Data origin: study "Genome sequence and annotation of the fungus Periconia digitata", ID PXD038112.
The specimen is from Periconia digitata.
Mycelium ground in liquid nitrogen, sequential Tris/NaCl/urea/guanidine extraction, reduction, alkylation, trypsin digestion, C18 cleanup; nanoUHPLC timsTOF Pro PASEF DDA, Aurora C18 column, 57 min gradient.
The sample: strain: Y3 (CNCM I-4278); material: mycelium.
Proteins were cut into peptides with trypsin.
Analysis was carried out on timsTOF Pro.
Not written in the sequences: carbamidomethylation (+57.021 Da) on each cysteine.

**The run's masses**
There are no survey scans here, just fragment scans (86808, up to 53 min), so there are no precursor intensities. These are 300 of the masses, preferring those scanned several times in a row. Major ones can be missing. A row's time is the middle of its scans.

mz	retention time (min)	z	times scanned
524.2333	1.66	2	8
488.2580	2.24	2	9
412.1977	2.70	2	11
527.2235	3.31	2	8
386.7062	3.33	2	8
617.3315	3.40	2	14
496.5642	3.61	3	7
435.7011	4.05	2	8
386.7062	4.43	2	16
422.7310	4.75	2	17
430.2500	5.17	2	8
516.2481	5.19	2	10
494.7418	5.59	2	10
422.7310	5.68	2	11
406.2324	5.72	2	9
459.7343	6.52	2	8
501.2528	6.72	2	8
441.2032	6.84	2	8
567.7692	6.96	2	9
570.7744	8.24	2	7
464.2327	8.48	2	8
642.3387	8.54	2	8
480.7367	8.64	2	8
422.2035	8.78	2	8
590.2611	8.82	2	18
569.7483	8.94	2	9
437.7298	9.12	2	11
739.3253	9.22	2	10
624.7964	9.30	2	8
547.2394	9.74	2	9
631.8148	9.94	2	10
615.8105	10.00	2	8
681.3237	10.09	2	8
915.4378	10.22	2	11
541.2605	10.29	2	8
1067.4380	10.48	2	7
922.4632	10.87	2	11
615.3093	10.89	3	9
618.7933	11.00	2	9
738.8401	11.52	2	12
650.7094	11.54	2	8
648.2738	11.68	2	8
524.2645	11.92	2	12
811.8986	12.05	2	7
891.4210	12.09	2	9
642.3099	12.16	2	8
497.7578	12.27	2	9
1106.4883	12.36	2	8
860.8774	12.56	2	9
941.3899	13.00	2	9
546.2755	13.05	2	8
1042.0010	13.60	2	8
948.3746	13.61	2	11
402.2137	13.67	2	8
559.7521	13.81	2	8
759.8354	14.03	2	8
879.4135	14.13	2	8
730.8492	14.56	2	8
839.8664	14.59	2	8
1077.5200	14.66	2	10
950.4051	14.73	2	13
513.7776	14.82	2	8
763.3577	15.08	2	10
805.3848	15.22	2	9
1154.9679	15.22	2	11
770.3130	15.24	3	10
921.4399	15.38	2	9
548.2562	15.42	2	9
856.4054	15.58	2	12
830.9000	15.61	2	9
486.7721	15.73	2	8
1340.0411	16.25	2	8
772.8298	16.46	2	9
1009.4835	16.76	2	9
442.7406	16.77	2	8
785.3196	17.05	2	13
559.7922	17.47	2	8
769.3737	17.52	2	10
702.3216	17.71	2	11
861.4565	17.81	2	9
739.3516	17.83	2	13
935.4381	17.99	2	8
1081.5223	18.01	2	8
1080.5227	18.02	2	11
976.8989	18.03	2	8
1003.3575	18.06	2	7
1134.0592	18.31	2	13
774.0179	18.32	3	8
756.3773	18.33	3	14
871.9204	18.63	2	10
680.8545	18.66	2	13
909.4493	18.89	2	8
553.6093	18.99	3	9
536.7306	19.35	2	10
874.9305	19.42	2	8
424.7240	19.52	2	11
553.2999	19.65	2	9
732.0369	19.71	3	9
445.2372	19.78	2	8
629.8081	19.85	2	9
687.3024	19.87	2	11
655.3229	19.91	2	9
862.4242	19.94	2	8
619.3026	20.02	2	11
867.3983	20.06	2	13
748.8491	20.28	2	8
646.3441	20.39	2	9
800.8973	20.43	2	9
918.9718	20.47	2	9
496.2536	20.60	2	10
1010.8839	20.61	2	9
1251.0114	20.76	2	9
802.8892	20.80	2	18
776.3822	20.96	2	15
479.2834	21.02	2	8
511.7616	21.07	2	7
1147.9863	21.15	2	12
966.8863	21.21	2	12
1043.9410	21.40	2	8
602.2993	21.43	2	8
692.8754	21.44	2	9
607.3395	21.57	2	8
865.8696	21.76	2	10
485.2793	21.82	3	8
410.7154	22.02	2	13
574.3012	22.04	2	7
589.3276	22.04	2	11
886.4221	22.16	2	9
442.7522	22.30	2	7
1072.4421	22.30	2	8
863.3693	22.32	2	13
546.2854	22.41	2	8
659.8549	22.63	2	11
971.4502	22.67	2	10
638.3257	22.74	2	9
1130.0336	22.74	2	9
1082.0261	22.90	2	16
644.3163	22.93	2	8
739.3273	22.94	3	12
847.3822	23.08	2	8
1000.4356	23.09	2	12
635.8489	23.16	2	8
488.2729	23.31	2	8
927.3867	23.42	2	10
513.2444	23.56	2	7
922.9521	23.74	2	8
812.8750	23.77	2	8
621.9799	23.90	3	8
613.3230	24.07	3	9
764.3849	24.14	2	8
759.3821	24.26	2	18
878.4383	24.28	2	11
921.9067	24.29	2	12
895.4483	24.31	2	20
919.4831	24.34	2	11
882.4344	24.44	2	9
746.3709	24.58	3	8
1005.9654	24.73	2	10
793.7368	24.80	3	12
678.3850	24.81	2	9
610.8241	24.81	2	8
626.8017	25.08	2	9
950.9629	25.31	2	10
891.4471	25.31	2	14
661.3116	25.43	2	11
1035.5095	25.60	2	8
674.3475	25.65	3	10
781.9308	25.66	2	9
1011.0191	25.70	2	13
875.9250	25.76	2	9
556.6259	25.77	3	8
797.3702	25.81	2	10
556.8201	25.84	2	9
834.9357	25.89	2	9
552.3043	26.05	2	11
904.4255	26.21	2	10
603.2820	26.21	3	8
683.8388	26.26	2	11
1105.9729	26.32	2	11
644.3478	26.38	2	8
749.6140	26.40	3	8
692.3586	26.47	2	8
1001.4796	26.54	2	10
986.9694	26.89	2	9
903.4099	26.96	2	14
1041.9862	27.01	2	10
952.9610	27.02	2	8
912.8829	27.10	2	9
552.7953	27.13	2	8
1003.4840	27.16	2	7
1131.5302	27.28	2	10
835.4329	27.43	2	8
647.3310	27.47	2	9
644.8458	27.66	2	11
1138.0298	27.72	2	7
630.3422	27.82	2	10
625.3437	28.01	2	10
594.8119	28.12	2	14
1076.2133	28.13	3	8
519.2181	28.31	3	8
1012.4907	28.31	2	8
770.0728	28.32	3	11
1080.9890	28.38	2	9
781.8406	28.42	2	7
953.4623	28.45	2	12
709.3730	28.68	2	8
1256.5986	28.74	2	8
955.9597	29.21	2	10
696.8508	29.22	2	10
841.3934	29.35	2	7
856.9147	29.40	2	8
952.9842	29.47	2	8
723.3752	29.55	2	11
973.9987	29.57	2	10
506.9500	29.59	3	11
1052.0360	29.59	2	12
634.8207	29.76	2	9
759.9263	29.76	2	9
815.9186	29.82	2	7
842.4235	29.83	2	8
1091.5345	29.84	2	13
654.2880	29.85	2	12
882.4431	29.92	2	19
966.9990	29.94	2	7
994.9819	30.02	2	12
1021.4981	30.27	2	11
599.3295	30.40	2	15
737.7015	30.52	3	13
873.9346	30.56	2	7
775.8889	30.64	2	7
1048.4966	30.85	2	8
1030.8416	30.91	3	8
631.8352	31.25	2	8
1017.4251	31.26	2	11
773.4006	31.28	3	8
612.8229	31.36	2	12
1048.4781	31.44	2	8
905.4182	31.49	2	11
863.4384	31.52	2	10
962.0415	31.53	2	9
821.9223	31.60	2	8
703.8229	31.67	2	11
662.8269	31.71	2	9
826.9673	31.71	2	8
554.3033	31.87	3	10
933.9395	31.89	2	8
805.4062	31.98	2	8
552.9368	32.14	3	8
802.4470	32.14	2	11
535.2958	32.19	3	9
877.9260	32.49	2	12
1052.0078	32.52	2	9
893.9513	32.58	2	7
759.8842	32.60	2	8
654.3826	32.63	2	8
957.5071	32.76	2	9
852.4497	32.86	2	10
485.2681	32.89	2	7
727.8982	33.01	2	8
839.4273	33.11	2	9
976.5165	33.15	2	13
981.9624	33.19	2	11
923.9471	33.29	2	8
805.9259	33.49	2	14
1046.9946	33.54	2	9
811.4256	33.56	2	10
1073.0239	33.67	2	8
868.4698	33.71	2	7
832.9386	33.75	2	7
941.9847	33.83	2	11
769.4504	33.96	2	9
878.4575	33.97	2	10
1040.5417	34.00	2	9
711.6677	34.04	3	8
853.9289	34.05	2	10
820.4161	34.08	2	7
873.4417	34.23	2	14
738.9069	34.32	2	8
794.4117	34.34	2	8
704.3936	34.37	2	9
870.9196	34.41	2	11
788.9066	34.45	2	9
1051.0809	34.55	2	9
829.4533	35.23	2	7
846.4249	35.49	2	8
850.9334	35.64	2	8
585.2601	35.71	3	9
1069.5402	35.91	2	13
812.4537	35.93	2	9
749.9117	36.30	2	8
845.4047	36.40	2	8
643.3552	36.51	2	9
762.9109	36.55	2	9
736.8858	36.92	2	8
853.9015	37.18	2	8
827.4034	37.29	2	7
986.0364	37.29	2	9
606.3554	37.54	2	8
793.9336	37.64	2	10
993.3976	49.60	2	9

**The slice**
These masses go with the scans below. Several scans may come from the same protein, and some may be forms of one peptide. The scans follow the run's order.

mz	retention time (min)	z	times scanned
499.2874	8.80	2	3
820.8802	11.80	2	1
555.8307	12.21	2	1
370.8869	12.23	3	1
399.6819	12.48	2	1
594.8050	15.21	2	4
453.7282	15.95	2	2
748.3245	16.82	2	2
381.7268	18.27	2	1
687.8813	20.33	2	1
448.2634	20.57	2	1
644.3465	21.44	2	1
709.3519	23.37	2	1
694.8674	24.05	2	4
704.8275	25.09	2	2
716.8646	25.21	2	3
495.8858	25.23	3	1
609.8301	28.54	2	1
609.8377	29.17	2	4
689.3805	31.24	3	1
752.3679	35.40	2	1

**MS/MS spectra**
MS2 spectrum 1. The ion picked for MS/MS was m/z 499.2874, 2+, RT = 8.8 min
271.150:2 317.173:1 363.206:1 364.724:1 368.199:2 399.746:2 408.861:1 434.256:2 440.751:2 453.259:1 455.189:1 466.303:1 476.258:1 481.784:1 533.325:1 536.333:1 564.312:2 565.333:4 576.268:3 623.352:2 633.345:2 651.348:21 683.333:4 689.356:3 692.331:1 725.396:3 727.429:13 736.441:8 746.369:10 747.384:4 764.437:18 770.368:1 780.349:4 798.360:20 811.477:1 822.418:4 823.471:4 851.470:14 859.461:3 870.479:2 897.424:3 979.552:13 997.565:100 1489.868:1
Marked peaks:
- y4, 434.256
- y5, 533.325
- y7, 727.429
- b2, 271.150
- b3, 368.199
- b5, 564.312
- b6, 651.348
- b7, 764.437
- b8, 851.470
- b6-H2O, 633.345
- b6-H2O++, 317.173
- a7, 736.441
- a8, 823.471
- p, 997.565
Proposed peptide: NRPPVSLSK (0.99)

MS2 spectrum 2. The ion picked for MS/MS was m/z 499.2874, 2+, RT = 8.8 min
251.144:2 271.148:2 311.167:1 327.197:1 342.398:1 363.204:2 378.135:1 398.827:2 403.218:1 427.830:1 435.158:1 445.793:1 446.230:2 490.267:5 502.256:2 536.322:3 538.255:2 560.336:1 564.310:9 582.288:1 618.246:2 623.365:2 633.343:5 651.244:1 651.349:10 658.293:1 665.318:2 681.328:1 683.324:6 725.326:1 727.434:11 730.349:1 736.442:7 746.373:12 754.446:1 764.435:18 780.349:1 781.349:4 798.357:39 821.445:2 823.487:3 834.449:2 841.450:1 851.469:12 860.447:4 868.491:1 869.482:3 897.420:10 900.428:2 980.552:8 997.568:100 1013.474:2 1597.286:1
The same precursor as scan 1 and at about the same time. The peaks in common include scan 1's b2, b5, b6, b7, b8 and y7.
Marked peaks:
- y7, 727.434
- b2, 271.148
- b5, 564.310
- b6, 651.349
- b7, 764.435
- b8, 851.469
- b6-H2O, 633.343
- b8-NH3, 834.449
- a5, 536.322
- a7, 736.442
- p, 997.568
Proposed peptide: NRPPVSLSK (0.98)

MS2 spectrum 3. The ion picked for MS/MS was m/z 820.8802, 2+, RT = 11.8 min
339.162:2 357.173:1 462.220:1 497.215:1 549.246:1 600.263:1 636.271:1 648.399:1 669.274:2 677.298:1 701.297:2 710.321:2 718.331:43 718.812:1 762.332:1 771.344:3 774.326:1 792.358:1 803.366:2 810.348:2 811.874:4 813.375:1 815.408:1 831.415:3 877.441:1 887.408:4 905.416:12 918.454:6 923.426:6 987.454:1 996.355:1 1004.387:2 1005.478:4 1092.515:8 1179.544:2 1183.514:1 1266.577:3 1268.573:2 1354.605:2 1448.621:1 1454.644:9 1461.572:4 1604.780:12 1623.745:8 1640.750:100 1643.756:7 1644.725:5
Marked peaks:
- y6, 718.331
- y7, 831.415
- y8, 918.454
- y9, 1005.478
- y10, 1092.515
- y11, 1179.544
- y12, 1266.577
- y13++, 677.298
- y14, 1454.644
- y15++, 771.344
- b5, 462.220
- b6, 549.246
- b7, 636.271
- b9, 810.348
- b10, 923.426
- y6-NH3, 701.297
- y9-H2O, 987.454
- y14-H2O++, 718.812
- y15-H2O++, 762.332
- b4-H2O, 357.173
- b10-H2O, 905.416
- b15-H2O, 1448.621
- p-H2O++, 811.874
- p, 1640.750
Proposed peptide: VSTSSSSSSLPSEETR (0.99)

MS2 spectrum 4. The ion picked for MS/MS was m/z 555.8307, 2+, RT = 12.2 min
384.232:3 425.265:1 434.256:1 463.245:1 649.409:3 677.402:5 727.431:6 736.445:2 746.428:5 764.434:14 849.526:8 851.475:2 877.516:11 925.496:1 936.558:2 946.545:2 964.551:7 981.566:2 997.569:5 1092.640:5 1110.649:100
Against scan 1, the neutral mass is about 113.09 Da heavier. Recurring here: that scan's y4 and y7. Moved by the same mass: that scan's b2 to 384.232 (b3 here), b5 to 677.402 (b6 here), b6 to 764.434 (b7 here), b7 to 877.516 (b8 here), b8 to 964.551 (b9 here).
Marked peaks:
- y4, 434.256
- y7, 727.431
- y9, 997.569
- b3, 384.232
- b6, 677.402
- b7, 764.434
- b8, 877.516
- b9, 964.551
- b7-H2O, 746.428
- b9-H2O, 946.545
- a6, 649.409
- a8, 849.526
- a9, 936.558
- p, 1110.649
Proposed peptide: INRPPVSLSK (0.99)

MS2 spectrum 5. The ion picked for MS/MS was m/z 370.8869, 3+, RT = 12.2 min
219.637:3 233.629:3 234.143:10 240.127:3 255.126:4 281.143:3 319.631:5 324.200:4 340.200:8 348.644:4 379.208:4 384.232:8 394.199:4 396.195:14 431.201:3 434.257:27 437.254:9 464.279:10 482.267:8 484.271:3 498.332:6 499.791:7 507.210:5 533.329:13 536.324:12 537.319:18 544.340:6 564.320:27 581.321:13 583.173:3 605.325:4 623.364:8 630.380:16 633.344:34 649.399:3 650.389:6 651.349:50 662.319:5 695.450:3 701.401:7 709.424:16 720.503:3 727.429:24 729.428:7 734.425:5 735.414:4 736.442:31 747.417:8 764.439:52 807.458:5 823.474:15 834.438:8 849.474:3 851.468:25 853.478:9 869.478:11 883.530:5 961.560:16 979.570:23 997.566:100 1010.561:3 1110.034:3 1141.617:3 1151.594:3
Same neutral mass as scan 4, at another charge and at about the same time. Shared peaks include scan 4's b3, b7, y4, y7 and y9.
Marked peaks:
- y2, 234.143
- y4, 434.257
- y5, 533.329
- y6, 630.380
- y7, 727.429
- y8, 883.530
- y9, 997.566
- b3, 384.232
- b7, 764.439
- y7-H2O, 709.424
- y9-H2O, 979.570
- a7, 736.442
- internal PVSLS, 484.271
- internal PPVSLS, 581.321
Proposed peptide: INRPPVSLSK (0.99)

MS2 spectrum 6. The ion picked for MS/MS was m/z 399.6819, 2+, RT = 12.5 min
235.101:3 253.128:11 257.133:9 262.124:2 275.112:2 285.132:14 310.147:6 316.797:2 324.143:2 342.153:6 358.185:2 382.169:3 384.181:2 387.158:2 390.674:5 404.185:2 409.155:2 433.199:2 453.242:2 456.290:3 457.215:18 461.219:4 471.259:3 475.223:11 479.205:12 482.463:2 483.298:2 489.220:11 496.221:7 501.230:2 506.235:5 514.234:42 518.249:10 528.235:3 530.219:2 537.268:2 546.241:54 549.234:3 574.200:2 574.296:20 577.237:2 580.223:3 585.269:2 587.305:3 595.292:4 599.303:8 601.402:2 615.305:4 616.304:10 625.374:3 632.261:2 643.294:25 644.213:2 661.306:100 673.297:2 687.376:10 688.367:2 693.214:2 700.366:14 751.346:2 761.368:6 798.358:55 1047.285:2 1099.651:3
Marked peaks:
- y2, 253.128
- y3, 310.147
- y4, 457.215
- y5, 514.234
- y6, 661.306
- b2, 285.132
- b3, 342.153
- b4, 489.220
- b5, 546.241
- b6, 643.294
- b3-H2O, 324.143
- b5-H2O, 528.235
- a5, 518.249
- p, 798.358
Proposed peptide: HFGFGPH (0.99)

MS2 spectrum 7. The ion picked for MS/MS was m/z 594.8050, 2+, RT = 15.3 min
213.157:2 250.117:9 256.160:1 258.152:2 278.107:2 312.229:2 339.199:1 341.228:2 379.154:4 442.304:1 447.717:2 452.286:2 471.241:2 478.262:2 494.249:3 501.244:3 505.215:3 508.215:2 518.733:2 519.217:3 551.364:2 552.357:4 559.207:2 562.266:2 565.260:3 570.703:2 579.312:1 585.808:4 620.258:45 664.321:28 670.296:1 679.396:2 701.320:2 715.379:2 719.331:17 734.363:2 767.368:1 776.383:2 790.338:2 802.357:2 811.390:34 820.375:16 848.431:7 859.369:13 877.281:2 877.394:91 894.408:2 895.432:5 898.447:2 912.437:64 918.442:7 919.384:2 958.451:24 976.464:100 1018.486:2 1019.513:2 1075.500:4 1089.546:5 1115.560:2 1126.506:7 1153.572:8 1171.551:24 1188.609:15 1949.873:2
Marked peaks:
- y4, 519.217
- y5, 620.258
- y6, 719.331
- y7, 820.375
- y8, 877.394
- y9, 976.464
- y10, 1089.546
- b2, 213.157
- b3, 312.229
- y6-H2O, 701.320
- y7-H2O, 802.357
- y8-H2O, 859.369
- y9-H2O, 958.451
- b5-H2O, 452.286
- b6-H2O, 551.364
- p-H2O++, 585.808
- p, 1188.609
Proposed peptide: VIVGTVTDDNR (0.99)

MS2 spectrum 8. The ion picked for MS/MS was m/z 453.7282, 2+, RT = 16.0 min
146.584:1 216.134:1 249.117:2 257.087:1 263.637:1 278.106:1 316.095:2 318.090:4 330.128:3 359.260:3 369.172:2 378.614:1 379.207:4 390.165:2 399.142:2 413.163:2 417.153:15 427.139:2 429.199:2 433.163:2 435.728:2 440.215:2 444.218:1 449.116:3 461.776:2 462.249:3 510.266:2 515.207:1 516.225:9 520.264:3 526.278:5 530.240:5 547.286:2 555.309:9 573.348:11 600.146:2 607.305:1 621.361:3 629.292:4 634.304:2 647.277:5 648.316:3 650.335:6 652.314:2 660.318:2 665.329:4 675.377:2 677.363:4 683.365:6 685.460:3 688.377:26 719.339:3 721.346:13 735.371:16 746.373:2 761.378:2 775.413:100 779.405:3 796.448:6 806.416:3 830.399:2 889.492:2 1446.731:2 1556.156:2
Marked peaks:
- y3, 359.260
- y6, 688.377
- y7, 775.413
- b6, 647.277
- y7-H2O++, 379.207
- b3-H2O, 316.095
- internal DDV, 330.128
- internal DDVV, 429.199
Proposed peptide: MSDDVVIK (0.35)

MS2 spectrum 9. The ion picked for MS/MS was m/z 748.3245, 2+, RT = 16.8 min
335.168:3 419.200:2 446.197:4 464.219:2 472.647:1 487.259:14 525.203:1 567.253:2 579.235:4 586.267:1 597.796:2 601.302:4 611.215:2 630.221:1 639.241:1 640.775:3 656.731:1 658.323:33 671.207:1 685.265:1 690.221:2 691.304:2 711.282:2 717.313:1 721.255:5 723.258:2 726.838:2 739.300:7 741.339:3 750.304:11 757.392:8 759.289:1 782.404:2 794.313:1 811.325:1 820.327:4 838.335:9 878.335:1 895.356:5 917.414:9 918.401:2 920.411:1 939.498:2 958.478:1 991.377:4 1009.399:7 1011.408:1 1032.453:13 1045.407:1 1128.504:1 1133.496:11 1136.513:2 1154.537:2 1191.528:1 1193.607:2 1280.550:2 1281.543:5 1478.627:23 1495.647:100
Marked peaks:
- y5, 487.259
- y6, 601.302
- y7, 658.323
- y8, 757.392
- y9, 917.414
- y10, 1032.453
- y11, 1133.496
- y11++, 567.253
- y12, 1280.550
- y13++, 691.304
- b6, 579.235
- b8, 838.335
- b9, 895.356
- b10, 1009.399
- b5-H2O, 446.197
- b7-H2O, 721.255
- b8-H2O, 820.327
- b10-H2O, 991.377
- p, 1495.647
Proposed peptide: GGTFTDCVGNPGTGR (0.99)

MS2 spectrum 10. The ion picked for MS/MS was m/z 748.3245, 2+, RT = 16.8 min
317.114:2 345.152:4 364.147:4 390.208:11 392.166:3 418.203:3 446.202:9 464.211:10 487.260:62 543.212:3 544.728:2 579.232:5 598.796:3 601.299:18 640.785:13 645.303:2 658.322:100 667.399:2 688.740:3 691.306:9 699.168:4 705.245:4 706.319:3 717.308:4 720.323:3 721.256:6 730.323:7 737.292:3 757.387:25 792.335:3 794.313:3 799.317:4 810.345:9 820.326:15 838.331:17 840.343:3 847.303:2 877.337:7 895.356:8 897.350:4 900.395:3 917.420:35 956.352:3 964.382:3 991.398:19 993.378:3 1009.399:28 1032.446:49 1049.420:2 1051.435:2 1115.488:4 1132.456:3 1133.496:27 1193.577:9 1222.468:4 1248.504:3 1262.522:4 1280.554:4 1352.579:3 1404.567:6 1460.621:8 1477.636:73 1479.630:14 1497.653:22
The same precursor as scan 9 and at about the same time. Recurring here: scan 9's y6, y7, y8, y9, y10, y11, y12 and y13++.
Marked peaks:
- y4, 390.208
- y5, 487.260
- y6, 601.299
- y7, 658.322
- y8, 757.387
- y9, 917.420
- y10, 1032.446
- y11, 1133.496
- y12, 1280.554
- y12++, 640.785
- y13++, 691.306
- b5, 464.211
- b6, 579.232
- b8, 838.331
- b9, 895.356
- b10, 1009.399
- y9-NH3, 900.395
- y11-H2O, 1115.488
- b4-H2O, 345.152
- b5-H2O, 446.202
- b7-H2O, 721.256
- b8-H2O, 820.326
- b9-H2O, 877.337
- b10-H2O, 991.398
- a8, 810.345
- internal FTD, 364.147
Proposed peptide: GGTFTDCVGNPGTGR (0.99)

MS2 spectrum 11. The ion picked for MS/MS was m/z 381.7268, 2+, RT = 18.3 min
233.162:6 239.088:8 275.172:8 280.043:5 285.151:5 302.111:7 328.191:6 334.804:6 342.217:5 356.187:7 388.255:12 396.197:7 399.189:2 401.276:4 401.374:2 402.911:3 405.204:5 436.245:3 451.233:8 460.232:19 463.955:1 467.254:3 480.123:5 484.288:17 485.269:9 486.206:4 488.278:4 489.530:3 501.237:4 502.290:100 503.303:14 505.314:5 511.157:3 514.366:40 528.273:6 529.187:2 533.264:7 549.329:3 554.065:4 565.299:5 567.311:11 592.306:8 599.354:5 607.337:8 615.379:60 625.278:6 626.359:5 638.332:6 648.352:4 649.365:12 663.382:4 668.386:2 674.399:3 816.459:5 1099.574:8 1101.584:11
Marked peaks:
- y3, 275.172
- y4, 388.255
- y5, 502.290
- y6, 615.379
- b4, 488.278
- y5-NH3, 485.269
- b5-NH3, 528.273
- a2, 233.162
Proposed peptide: FINLGAK (0.65)

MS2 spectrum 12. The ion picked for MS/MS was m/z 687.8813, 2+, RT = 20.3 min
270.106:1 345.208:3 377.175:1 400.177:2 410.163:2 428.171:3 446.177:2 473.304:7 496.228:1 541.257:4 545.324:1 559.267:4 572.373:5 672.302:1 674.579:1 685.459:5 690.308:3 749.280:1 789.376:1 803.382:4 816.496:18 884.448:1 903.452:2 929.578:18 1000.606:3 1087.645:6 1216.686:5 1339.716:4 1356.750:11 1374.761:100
Marked peaks:
- y3, 345.208
- y4, 473.304
- y5, 572.373
- y6, 685.459
- y7, 816.496
- y8, 929.578
- y9, 1000.606
- y10, 1087.645
- y11, 1216.686
- b5, 446.177
- b6, 559.267
- b7, 690.308
- b8, 803.382
- b3-H2O, 270.106
- b5-H2O, 428.171
- b6-H2O, 541.257
- b7-H2O, 672.302
- b9-H2O, 884.448
- p, 1374.761
Proposed peptide: GTESALMIVKPTK (0.99)

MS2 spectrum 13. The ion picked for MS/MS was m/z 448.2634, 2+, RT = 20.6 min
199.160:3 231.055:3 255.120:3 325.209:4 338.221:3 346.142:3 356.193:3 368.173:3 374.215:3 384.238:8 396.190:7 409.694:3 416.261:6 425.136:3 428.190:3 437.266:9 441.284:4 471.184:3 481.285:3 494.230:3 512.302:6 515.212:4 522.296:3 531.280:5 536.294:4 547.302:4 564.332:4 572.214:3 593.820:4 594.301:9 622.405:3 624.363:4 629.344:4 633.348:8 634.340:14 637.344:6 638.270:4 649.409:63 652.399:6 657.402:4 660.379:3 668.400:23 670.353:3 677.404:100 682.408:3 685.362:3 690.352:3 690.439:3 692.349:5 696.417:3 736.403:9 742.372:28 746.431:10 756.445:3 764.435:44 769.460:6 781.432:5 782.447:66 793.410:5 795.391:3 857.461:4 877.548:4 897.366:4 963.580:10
Relative to scan 5, the neutral mass is about 215.13 Da lighter. The peaks in common include that scan's b7. Shifted by that mass: that scan's y7 to 512.302 (y5 here), y8 to 668.400 (y6 here), y9 to 782.447 (y7 here).
Marked peaks:
- y5, 512.302
- y6, 668.400
- y7, 782.447
- b4, 481.285
- b6, 677.404
- b7, 764.435
- b6-NH3, 660.379
- b7-H2O, 746.431
- a6, 649.409
Proposed peptide: INRPPVSL (0.99)

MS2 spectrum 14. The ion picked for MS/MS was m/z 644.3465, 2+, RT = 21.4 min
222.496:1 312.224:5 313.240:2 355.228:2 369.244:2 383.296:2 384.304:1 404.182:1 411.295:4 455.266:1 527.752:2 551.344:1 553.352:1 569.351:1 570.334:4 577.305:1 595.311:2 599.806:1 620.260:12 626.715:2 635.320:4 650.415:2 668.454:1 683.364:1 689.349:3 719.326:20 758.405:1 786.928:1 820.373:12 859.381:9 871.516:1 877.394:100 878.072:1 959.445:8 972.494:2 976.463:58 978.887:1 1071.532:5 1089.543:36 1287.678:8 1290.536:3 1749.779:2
Against scan 7, this peptide measures about 99.08 Da heavier. The peaks in common include scan 7's y5, y6, y7, y8, y9 and y10.
Marked peaks:
- y3, 404.182
- y5, 620.260
- y6, 719.326
- y7, 820.373
- y8, 877.394
- y9, 976.463
- y10, 1089.543
- b3, 312.224
- b4, 411.295
- y8-H2O, 859.381
- y9-NH3, 959.445
- y10-H2O, 1071.532
- b6-H2O, 551.344
- b7-H2O, 650.415
- a4, 383.296
- p, 1287.678
- internal VIVG, 369.244
Proposed peptide: VVIVGTVTDDNR (0.99)

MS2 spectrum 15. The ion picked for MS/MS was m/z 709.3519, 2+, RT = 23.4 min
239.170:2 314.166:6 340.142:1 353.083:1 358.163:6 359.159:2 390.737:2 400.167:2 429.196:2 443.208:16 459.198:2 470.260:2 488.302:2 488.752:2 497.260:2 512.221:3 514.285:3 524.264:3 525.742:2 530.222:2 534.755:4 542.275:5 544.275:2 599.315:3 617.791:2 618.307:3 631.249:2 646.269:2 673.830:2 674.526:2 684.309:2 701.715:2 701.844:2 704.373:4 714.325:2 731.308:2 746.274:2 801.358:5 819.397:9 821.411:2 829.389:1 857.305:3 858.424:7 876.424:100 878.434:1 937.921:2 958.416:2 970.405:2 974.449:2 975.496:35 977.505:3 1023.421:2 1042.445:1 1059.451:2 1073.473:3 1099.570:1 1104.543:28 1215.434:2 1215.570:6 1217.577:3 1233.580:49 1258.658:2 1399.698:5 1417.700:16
Marked peaks:
- y4, 488.302
- y6, 704.373
- y7, 819.397
- y8, 876.424
- y9, 975.496
- y10, 1104.543
- y11, 1233.580
- y12++, 673.830
- b3, 314.166
- b4, 443.208
- b5, 542.275
- b6, 599.315
- b7, 714.325
- b8, 801.358
- b10, 1059.451
- y8-H2O, 858.424
- y11-H2O, 1215.570
- b5-H2O, 524.264
- a5, 514.285
- p, 1417.700
Proposed peptide: AIEEVGDSEELVK (0.99)

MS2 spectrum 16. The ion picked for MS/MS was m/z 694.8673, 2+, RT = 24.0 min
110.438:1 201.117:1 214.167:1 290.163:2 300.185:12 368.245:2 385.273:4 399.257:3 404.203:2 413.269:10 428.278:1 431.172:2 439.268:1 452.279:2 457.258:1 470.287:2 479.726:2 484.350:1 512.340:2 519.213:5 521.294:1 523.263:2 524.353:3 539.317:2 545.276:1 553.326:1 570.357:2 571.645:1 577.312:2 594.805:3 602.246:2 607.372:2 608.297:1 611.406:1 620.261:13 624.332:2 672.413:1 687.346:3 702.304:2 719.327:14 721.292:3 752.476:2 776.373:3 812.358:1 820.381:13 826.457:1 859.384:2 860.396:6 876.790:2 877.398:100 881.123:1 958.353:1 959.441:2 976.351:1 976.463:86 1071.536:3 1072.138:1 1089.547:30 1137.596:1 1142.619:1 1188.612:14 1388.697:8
Compared with scan 14, this peptide measures about 101.04 Da heavier. Shared peaks include that scan's y5, y6, y7, y8, y9 and y10. Shifted by that mass: scan 14's b3 to 413.269 (b4 here), b4 to 512.340 (b5 here).
Marked peaks:
- y4, 519.213
- y5, 620.261
- y6, 719.327
- y7, 820.381
- y8, 877.398
- y9, 976.463
- y10, 1089.547
- y10++, 545.276
- y11, 1188.612
- y11++, 594.805
- b4, 413.269
- b5, 512.340
- y5-H2O, 602.246
- y6-NH3, 702.304
- y8-H2O, 859.384
- y9-NH3, 959.441
- y9-H2O++, 479.726
- y10-H2O, 1071.536
- a5, 484.350
- internal VTDD, 431.172
Proposed peptide: TVVIVGTVTDDNR (0.99)

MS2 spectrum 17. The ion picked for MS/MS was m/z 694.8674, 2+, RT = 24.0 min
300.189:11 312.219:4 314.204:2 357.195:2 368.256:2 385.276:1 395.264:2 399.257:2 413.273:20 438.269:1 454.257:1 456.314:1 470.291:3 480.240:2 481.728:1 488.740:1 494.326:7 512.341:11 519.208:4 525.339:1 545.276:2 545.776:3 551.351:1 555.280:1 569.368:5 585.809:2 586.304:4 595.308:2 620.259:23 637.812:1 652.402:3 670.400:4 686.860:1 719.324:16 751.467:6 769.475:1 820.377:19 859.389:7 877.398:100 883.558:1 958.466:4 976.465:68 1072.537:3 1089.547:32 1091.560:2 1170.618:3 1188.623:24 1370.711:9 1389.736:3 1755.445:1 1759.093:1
Same precursor as scan 16 and at about the same time. The peaks in common include scan 16's y5, y6, y7, y8, y9, y10, y10++ and y11.
Marked peaks:
- y4, 519.208
- y5, 620.259
- y6, 719.324
- y7, 820.377
- y8, 877.398
- y9, 976.465
- y9++, 488.740
- y10, 1089.547
- y10++, 545.276
- y11, 1188.623
- b3, 300.189
- b4, 413.273
- b5, 512.341
- b6, 569.368
- b7, 670.400
- b8, 769.475
- y8-H2O, 859.389
- y9-H2O, 958.466
- y10-NH3, 1072.537
- y11-H2O, 1170.618
- y11-H2O++, 585.809
- y11-NH3++, 586.304
- b4-H2O, 395.264
- b5-H2O, 494.326
- b6-H2O, 551.351
- b7-H2O, 652.402
- b8-H2O, 751.467
- a4, 385.276
Proposed peptide: TVVIVGTVTDDNR (0.99)

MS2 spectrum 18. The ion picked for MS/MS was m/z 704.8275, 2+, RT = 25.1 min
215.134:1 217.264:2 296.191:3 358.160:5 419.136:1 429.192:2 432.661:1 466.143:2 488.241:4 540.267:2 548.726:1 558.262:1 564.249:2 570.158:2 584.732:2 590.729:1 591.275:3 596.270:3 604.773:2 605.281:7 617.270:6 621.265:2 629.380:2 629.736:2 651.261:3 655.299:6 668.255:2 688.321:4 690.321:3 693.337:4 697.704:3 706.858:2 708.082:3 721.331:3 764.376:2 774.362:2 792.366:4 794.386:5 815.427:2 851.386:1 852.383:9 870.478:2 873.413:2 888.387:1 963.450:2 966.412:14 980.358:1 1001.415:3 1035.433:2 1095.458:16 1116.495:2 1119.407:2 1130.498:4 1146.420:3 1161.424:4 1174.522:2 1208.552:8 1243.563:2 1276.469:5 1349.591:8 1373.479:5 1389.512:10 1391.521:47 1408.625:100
Marked peaks:
- y4, 488.241
- y6, 688.321
- y7, 851.386
- y8, 966.412
- y9, 1095.458
- y10, 1208.552
- y10++, 604.773
- y11++, 655.299
- b6, 721.331
- b7, 792.366
- y10-NH3++, 596.270
- b3-H2O, 296.191
- b5-H2O, 540.267
- b7-H2O, 774.362
- a7, 764.376
Proposed peptide: VTLEDYAEDPTR (0.99)

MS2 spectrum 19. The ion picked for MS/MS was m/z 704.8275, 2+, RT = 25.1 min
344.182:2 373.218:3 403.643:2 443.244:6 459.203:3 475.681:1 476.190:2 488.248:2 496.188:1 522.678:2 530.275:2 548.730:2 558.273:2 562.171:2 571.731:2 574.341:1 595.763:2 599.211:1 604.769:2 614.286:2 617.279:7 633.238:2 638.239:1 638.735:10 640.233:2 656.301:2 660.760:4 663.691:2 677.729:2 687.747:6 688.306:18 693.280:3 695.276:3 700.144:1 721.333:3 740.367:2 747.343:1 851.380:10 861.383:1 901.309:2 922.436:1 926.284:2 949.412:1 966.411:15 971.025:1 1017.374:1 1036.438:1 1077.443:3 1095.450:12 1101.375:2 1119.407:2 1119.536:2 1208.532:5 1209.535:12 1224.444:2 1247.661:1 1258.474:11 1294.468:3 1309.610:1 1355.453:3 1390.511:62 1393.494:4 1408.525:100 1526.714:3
Same precursor as scan 18 and at about the same time. Recurring here: scan 18's b6, y4, y7, y8, y9, y10 and y10++.
Marked peaks:
- y3, 373.218
- y4, 488.248
- y5, 617.279
- y7, 851.380
- y8, 966.411
- y9, 1095.450
- y10, 1208.532
- y10++, 604.769
- b4, 443.244
- b5, 558.273
- b6, 721.333
- b9, 1036.438
- y9-H2O, 1077.443
- y10-H2O++, 595.763
- a5, 530.275
Proposed peptide: VTLEDYAEDPTR (0.99)

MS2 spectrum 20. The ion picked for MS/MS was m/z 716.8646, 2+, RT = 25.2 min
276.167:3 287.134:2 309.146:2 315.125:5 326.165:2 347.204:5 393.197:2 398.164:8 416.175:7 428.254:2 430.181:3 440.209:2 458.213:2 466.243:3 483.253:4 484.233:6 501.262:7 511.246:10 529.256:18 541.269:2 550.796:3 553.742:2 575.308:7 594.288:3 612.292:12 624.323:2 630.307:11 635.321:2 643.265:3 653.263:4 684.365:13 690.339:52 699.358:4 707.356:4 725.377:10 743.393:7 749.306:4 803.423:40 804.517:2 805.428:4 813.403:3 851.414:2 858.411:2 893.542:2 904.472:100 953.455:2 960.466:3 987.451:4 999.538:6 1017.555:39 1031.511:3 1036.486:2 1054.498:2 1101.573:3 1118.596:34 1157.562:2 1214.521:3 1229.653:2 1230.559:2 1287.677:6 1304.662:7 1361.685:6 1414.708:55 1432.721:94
Marked peaks:
- y2, 276.167
- y3, 347.204
- y5, 575.308
- y6, 690.339
- y7, 803.423
- y8, 904.472
- y9, 1017.555
- y10, 1118.596
- y11++, 624.323
- y12, 1304.662
- y13, 1361.685
- b4, 315.125
- b5, 416.175
- b6, 529.256
- b7, 630.307
- b8, 743.393
- b9, 858.411
- b10, 987.451
- b12, 1157.562
- y4-H2O, 428.254
- y9-H2O, 999.538
- y10-NH3, 1101.573
- y10-H2O++, 550.796
- y11-H2O, 1229.653
- b5-H2O, 398.164
- b6-H2O, 511.246
- b7-H2O, 612.292
- b8-H2O, 725.377
- a4, 287.134
- a6, 501.262
- p, 1432.721
Proposed peptide: AGGETLTIDEVATR (0.99)

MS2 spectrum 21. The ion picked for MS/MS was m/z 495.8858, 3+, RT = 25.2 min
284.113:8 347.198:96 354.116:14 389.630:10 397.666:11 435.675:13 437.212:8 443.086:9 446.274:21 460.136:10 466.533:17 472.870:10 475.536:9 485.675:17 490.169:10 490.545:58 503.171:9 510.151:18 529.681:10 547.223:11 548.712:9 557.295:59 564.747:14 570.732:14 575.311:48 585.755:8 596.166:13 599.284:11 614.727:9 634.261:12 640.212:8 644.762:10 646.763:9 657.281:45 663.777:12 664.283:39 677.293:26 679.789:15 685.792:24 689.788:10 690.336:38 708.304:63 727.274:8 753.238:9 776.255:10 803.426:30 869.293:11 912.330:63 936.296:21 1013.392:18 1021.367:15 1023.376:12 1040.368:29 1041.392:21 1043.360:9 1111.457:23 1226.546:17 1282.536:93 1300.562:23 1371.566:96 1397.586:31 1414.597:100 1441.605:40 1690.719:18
Against scan 20, this peptide measures about 52.92 Da heavier. The peaks in common include scan 20's y3, y5, y6 and y7. Moved by the same mass: that scan's b10 to 1040.368, y13 to 1414.597.
Marked peaks:
- y3, 347.198
- y4, 446.274
- y5, 575.311
- y6, 690.336
- y7, 803.426
- y11, 1300.562
- y13, 1414.597
- b10, 1040.368
- y5-H2O, 557.295
- y11-H2O, 1282.536
- y13-NH3, 1397.586
Proposed peptide: AGGETLTIDEVATR + an iron(III) ion in place of three protons (+52.911 Da) (site open) (0.90)

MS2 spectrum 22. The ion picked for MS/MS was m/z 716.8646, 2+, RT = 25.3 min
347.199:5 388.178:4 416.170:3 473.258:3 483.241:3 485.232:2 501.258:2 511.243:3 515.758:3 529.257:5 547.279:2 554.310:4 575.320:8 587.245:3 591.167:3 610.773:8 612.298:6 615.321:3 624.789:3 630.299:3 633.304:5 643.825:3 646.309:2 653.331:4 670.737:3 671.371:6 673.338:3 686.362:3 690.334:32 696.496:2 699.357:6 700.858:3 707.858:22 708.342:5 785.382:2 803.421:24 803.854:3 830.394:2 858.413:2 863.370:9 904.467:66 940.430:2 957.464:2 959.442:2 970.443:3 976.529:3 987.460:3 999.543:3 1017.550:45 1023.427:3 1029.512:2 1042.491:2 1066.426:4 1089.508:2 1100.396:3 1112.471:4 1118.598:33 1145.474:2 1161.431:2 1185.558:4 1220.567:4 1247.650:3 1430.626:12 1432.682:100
Same precursor as scan 20 and at about the same time. Shared peaks include scan 20's b10, y3, y5, y6, y7, y8, y9 and y10.
Marked peaks:
- y3, 347.199
- y5, 575.320
- y6, 690.334
- y7, 803.421
- y8, 904.467
- y9, 1017.550
- y10, 1118.598
- y11, 1247.650
- b5, 416.170
- b6, 529.257
- b7, 630.299
- b9, 858.413
- b10, 987.460
- y9-H2O, 999.543
- y11-H2O++, 615.321
- y12-H2O++, 643.825
- b6-H2O, 511.243
- b7-H2O, 612.298
- a5, 388.178
- p-H2O++, 707.858
- p-NH3++, 708.342
Proposed peptide: AGGETLTIDEVATR (0.99)

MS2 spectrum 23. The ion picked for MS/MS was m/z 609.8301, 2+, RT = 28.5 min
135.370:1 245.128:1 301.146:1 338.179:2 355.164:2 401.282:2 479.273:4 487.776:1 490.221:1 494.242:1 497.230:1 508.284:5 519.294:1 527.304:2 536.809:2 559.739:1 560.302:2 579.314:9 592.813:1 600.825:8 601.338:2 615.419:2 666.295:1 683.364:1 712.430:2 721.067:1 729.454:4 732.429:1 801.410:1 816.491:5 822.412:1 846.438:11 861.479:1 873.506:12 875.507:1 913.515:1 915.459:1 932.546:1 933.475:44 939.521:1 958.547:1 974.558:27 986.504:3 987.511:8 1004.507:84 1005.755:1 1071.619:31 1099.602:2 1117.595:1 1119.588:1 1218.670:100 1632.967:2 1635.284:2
Marked peaks:
- y3, 401.282
- y5, 615.419
- y6, 729.454
- y7, 816.491
- y8, 873.506
- y9, 974.558
- y9++, 487.776
- y10, 1071.619
- b2, 245.128
- b5, 490.221
- y6-NH3, 712.430
- y9-NH3++, 479.273
- y10-H2O++, 527.304
- p-H2O++, 600.825
- p-NH3++, 601.338
- p, 1218.670
Proposed peptide: FPTGSNTILLR (0.90)

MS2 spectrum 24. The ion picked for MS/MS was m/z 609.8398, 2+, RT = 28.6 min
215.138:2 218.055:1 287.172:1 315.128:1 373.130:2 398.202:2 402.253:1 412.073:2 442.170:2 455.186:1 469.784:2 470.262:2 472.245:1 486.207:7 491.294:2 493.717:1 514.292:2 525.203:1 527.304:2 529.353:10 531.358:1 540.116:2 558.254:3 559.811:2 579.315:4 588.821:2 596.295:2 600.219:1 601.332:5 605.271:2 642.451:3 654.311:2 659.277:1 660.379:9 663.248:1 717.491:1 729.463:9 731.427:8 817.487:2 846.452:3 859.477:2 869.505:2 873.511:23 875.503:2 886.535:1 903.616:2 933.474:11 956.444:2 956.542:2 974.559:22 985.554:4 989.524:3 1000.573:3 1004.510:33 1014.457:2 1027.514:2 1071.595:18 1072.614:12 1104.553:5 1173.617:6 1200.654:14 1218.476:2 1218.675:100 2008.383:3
Same precursor as scan 23 and at about the same time. The peaks in common include scan 23's y6, y8, y9 and y10.
Marked peaks:
- y6, 729.463
- y8, 873.511
- y9, 974.559
- y10, 1071.595
- y9-H2O, 956.542
- y10-H2O++, 527.304
- p-NH3++, 601.332
- internal PTGSNT, 558.254
Proposed peptide: FPTGSNTILLR (0.90)

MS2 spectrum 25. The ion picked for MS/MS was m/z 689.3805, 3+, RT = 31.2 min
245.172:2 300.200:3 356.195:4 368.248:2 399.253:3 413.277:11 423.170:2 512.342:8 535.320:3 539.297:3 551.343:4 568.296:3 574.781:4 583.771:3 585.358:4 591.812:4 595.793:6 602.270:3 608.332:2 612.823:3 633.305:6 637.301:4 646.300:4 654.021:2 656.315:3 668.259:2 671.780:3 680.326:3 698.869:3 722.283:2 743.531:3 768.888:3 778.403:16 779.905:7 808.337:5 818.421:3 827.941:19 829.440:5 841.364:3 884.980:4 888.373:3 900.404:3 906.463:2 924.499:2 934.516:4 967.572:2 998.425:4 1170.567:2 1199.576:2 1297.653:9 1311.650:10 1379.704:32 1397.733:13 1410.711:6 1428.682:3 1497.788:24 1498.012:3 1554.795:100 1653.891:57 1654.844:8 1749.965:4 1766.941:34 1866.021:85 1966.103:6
Relative to scan 17, this peptide measures about 677.40 Da heavier. Recurring here: that scan's b4 and b5. Shifted by that mass: that scan's y5 to 1297.653 (y11 here), y7 to 1497.788 (y13 here), y8 to 1554.795 (y14 here), y9 to 1653.891 (y15 here), y10 to 1766.941 (y16 here).
Marked peaks:
- y11, 1297.653
- y12++, 698.869
- y13, 1497.788
- y14, 1554.795
- y15, 1653.891
- y16, 1766.941
- y17, 1866.021
- b4, 413.277
- b5, 512.342
- y12-NH3, 1379.704
- y14-H2O++, 768.888
- y15-H2O++, 818.421
- y16-NH3, 1749.965
- y17-H2O++, 924.499
- b6-H2O, 551.343
Proposed peptide: TVVIVGTVTDDNRLPEIPK (0.90)

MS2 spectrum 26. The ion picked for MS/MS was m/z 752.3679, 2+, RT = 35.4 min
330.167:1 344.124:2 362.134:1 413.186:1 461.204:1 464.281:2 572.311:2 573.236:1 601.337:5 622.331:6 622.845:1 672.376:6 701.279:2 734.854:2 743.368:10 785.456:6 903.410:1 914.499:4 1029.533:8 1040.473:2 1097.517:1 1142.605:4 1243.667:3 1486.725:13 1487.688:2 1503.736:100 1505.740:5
Marked peaks:
- y4, 464.281
- y5, 601.337
- y6, 672.376
- y7, 785.456
- y8, 914.499
- y9, 1029.533
- y10, 1142.605
- y11, 1243.667
- y11++, 622.331
- b3, 362.134
- b8, 903.410
- b9, 1040.473
- b3-H2O, 344.124
- b6-H2O, 701.279
- p-H2O++, 743.368
- p, 1503.736
- internal AHGF, 413.186
- internal MTLD, 461.204
Proposed peptide: EMTLDEIAHGFIK (0.99)

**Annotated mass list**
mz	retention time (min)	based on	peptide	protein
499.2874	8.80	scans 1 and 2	NRPPVSLSK	Large ribosomal subunit protein uL15/eL18 domain-containing protein (A0A9W4UDU9)
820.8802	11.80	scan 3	VSTSSSSSSLPSEETR	5-oxoprolinase (A0A9W4UF66)
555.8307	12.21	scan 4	INRPPVSLSK	Large ribosomal subunit protein uL15/eL18 domain-containing protein (A0A9W4UDU9)
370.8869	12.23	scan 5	INRPPVSLSK	Large ribosomal subunit protein uL15/eL18 domain-containing protein (A0A9W4UDU9)
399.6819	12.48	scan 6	HFGFGPH	Large ribosomal subunit protein uL15/eL18 domain-containing protein (A0A9W4UDU9)
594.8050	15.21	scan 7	VIVGTVTDDNR	Large ribosomal subunit protein uL15/eL18 domain-containing protein (A0A9W4UDU9)
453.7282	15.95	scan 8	MSDDVVIK (only a guess)	5-oxoprolinase (A0A9W4UF66), if the peptide is right
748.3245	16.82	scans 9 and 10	GGTFTDCVGNPGTGR	5-oxoprolinase (A0A9W4UF66)
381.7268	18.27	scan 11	FINLGAK (uncertain)	5-oxoprolinase (A0A9W4UF66), if the peptide is right
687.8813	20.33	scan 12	GTESALMIVKPTK	5-oxoprolinase (A0A9W4UF66)
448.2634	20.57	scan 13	INRPPVSL	Large ribosomal subunit protein uL15/eL18 domain-containing protein (A0A9W4UDU9)
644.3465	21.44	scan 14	VVIVGTVTDDNR	Large ribosomal subunit protein uL15/eL18 domain-containing protein (A0A9W4UDU9)
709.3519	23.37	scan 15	AIEEVGDSEELVK	5-oxoprolinase (A0A9W4UF66)
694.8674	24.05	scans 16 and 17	TVVIVGTVTDDNR	Large ribosomal subunit protein uL15/eL18 domain-containing protein (A0A9W4UDU9)
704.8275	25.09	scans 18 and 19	VTLEDYAEDPTR	5-oxoprolinase (A0A9W4UF66)
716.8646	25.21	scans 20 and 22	AGGETLTIDEVATR	Large ribosomal subunit protein uL15/eL18 domain-containing protein (A0A9W4UDU9)
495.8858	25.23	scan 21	AGGETLTIDEVATR with an iron(III) ion in place of three protons (+52.911 Da) (unlocalised)	Large ribosomal subunit protein uL15/eL18 domain-containing protein (A0A9W4UDU9)
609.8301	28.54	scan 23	FPTGSNTILLR	Large ribosomal subunit protein uL15/eL18 domain-containing protein (A0A9W4UDU9)
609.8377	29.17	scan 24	FPTGSNTILLR	Large ribosomal subunit protein uL15/eL18 domain-containing protein (A0A9W4UDU9)
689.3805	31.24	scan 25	TVVIVGTVTDDNRLPEIPK	Large ribosomal subunit protein uL15/eL18 domain-containing protein (A0A9W4UDU9)
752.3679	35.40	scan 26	EMTLDEIAHGFIK	5-oxoprolinase (A0A9W4UF66)

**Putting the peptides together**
- Scans 1, 2, 4, 5, 6, 7, 13, 14, 16, 17, 20, 21, 22, 23, 24 and 25: 10 peptides of Large ribosomal subunit protein uL15/eL18 domain-containing protein (PDIGIT_LOCUS7644, A0A9W4UDU9). These scans cover residues 56-65, 83-101, 120-144 and 155-161 of its 189 residues.
- Scans 3, 9, 10, 12, 15, 18, 19 and 26: 6 peptides of 5-oxoprolinase (PDIGIT_LOCUS8398, A0A9W4UF66). These scans cover residues 18-32, 146-157, 164-176, 480-492, 619-631 and 1282-1297 of its 1376 residues. Scans 8 and 11 may belong here too.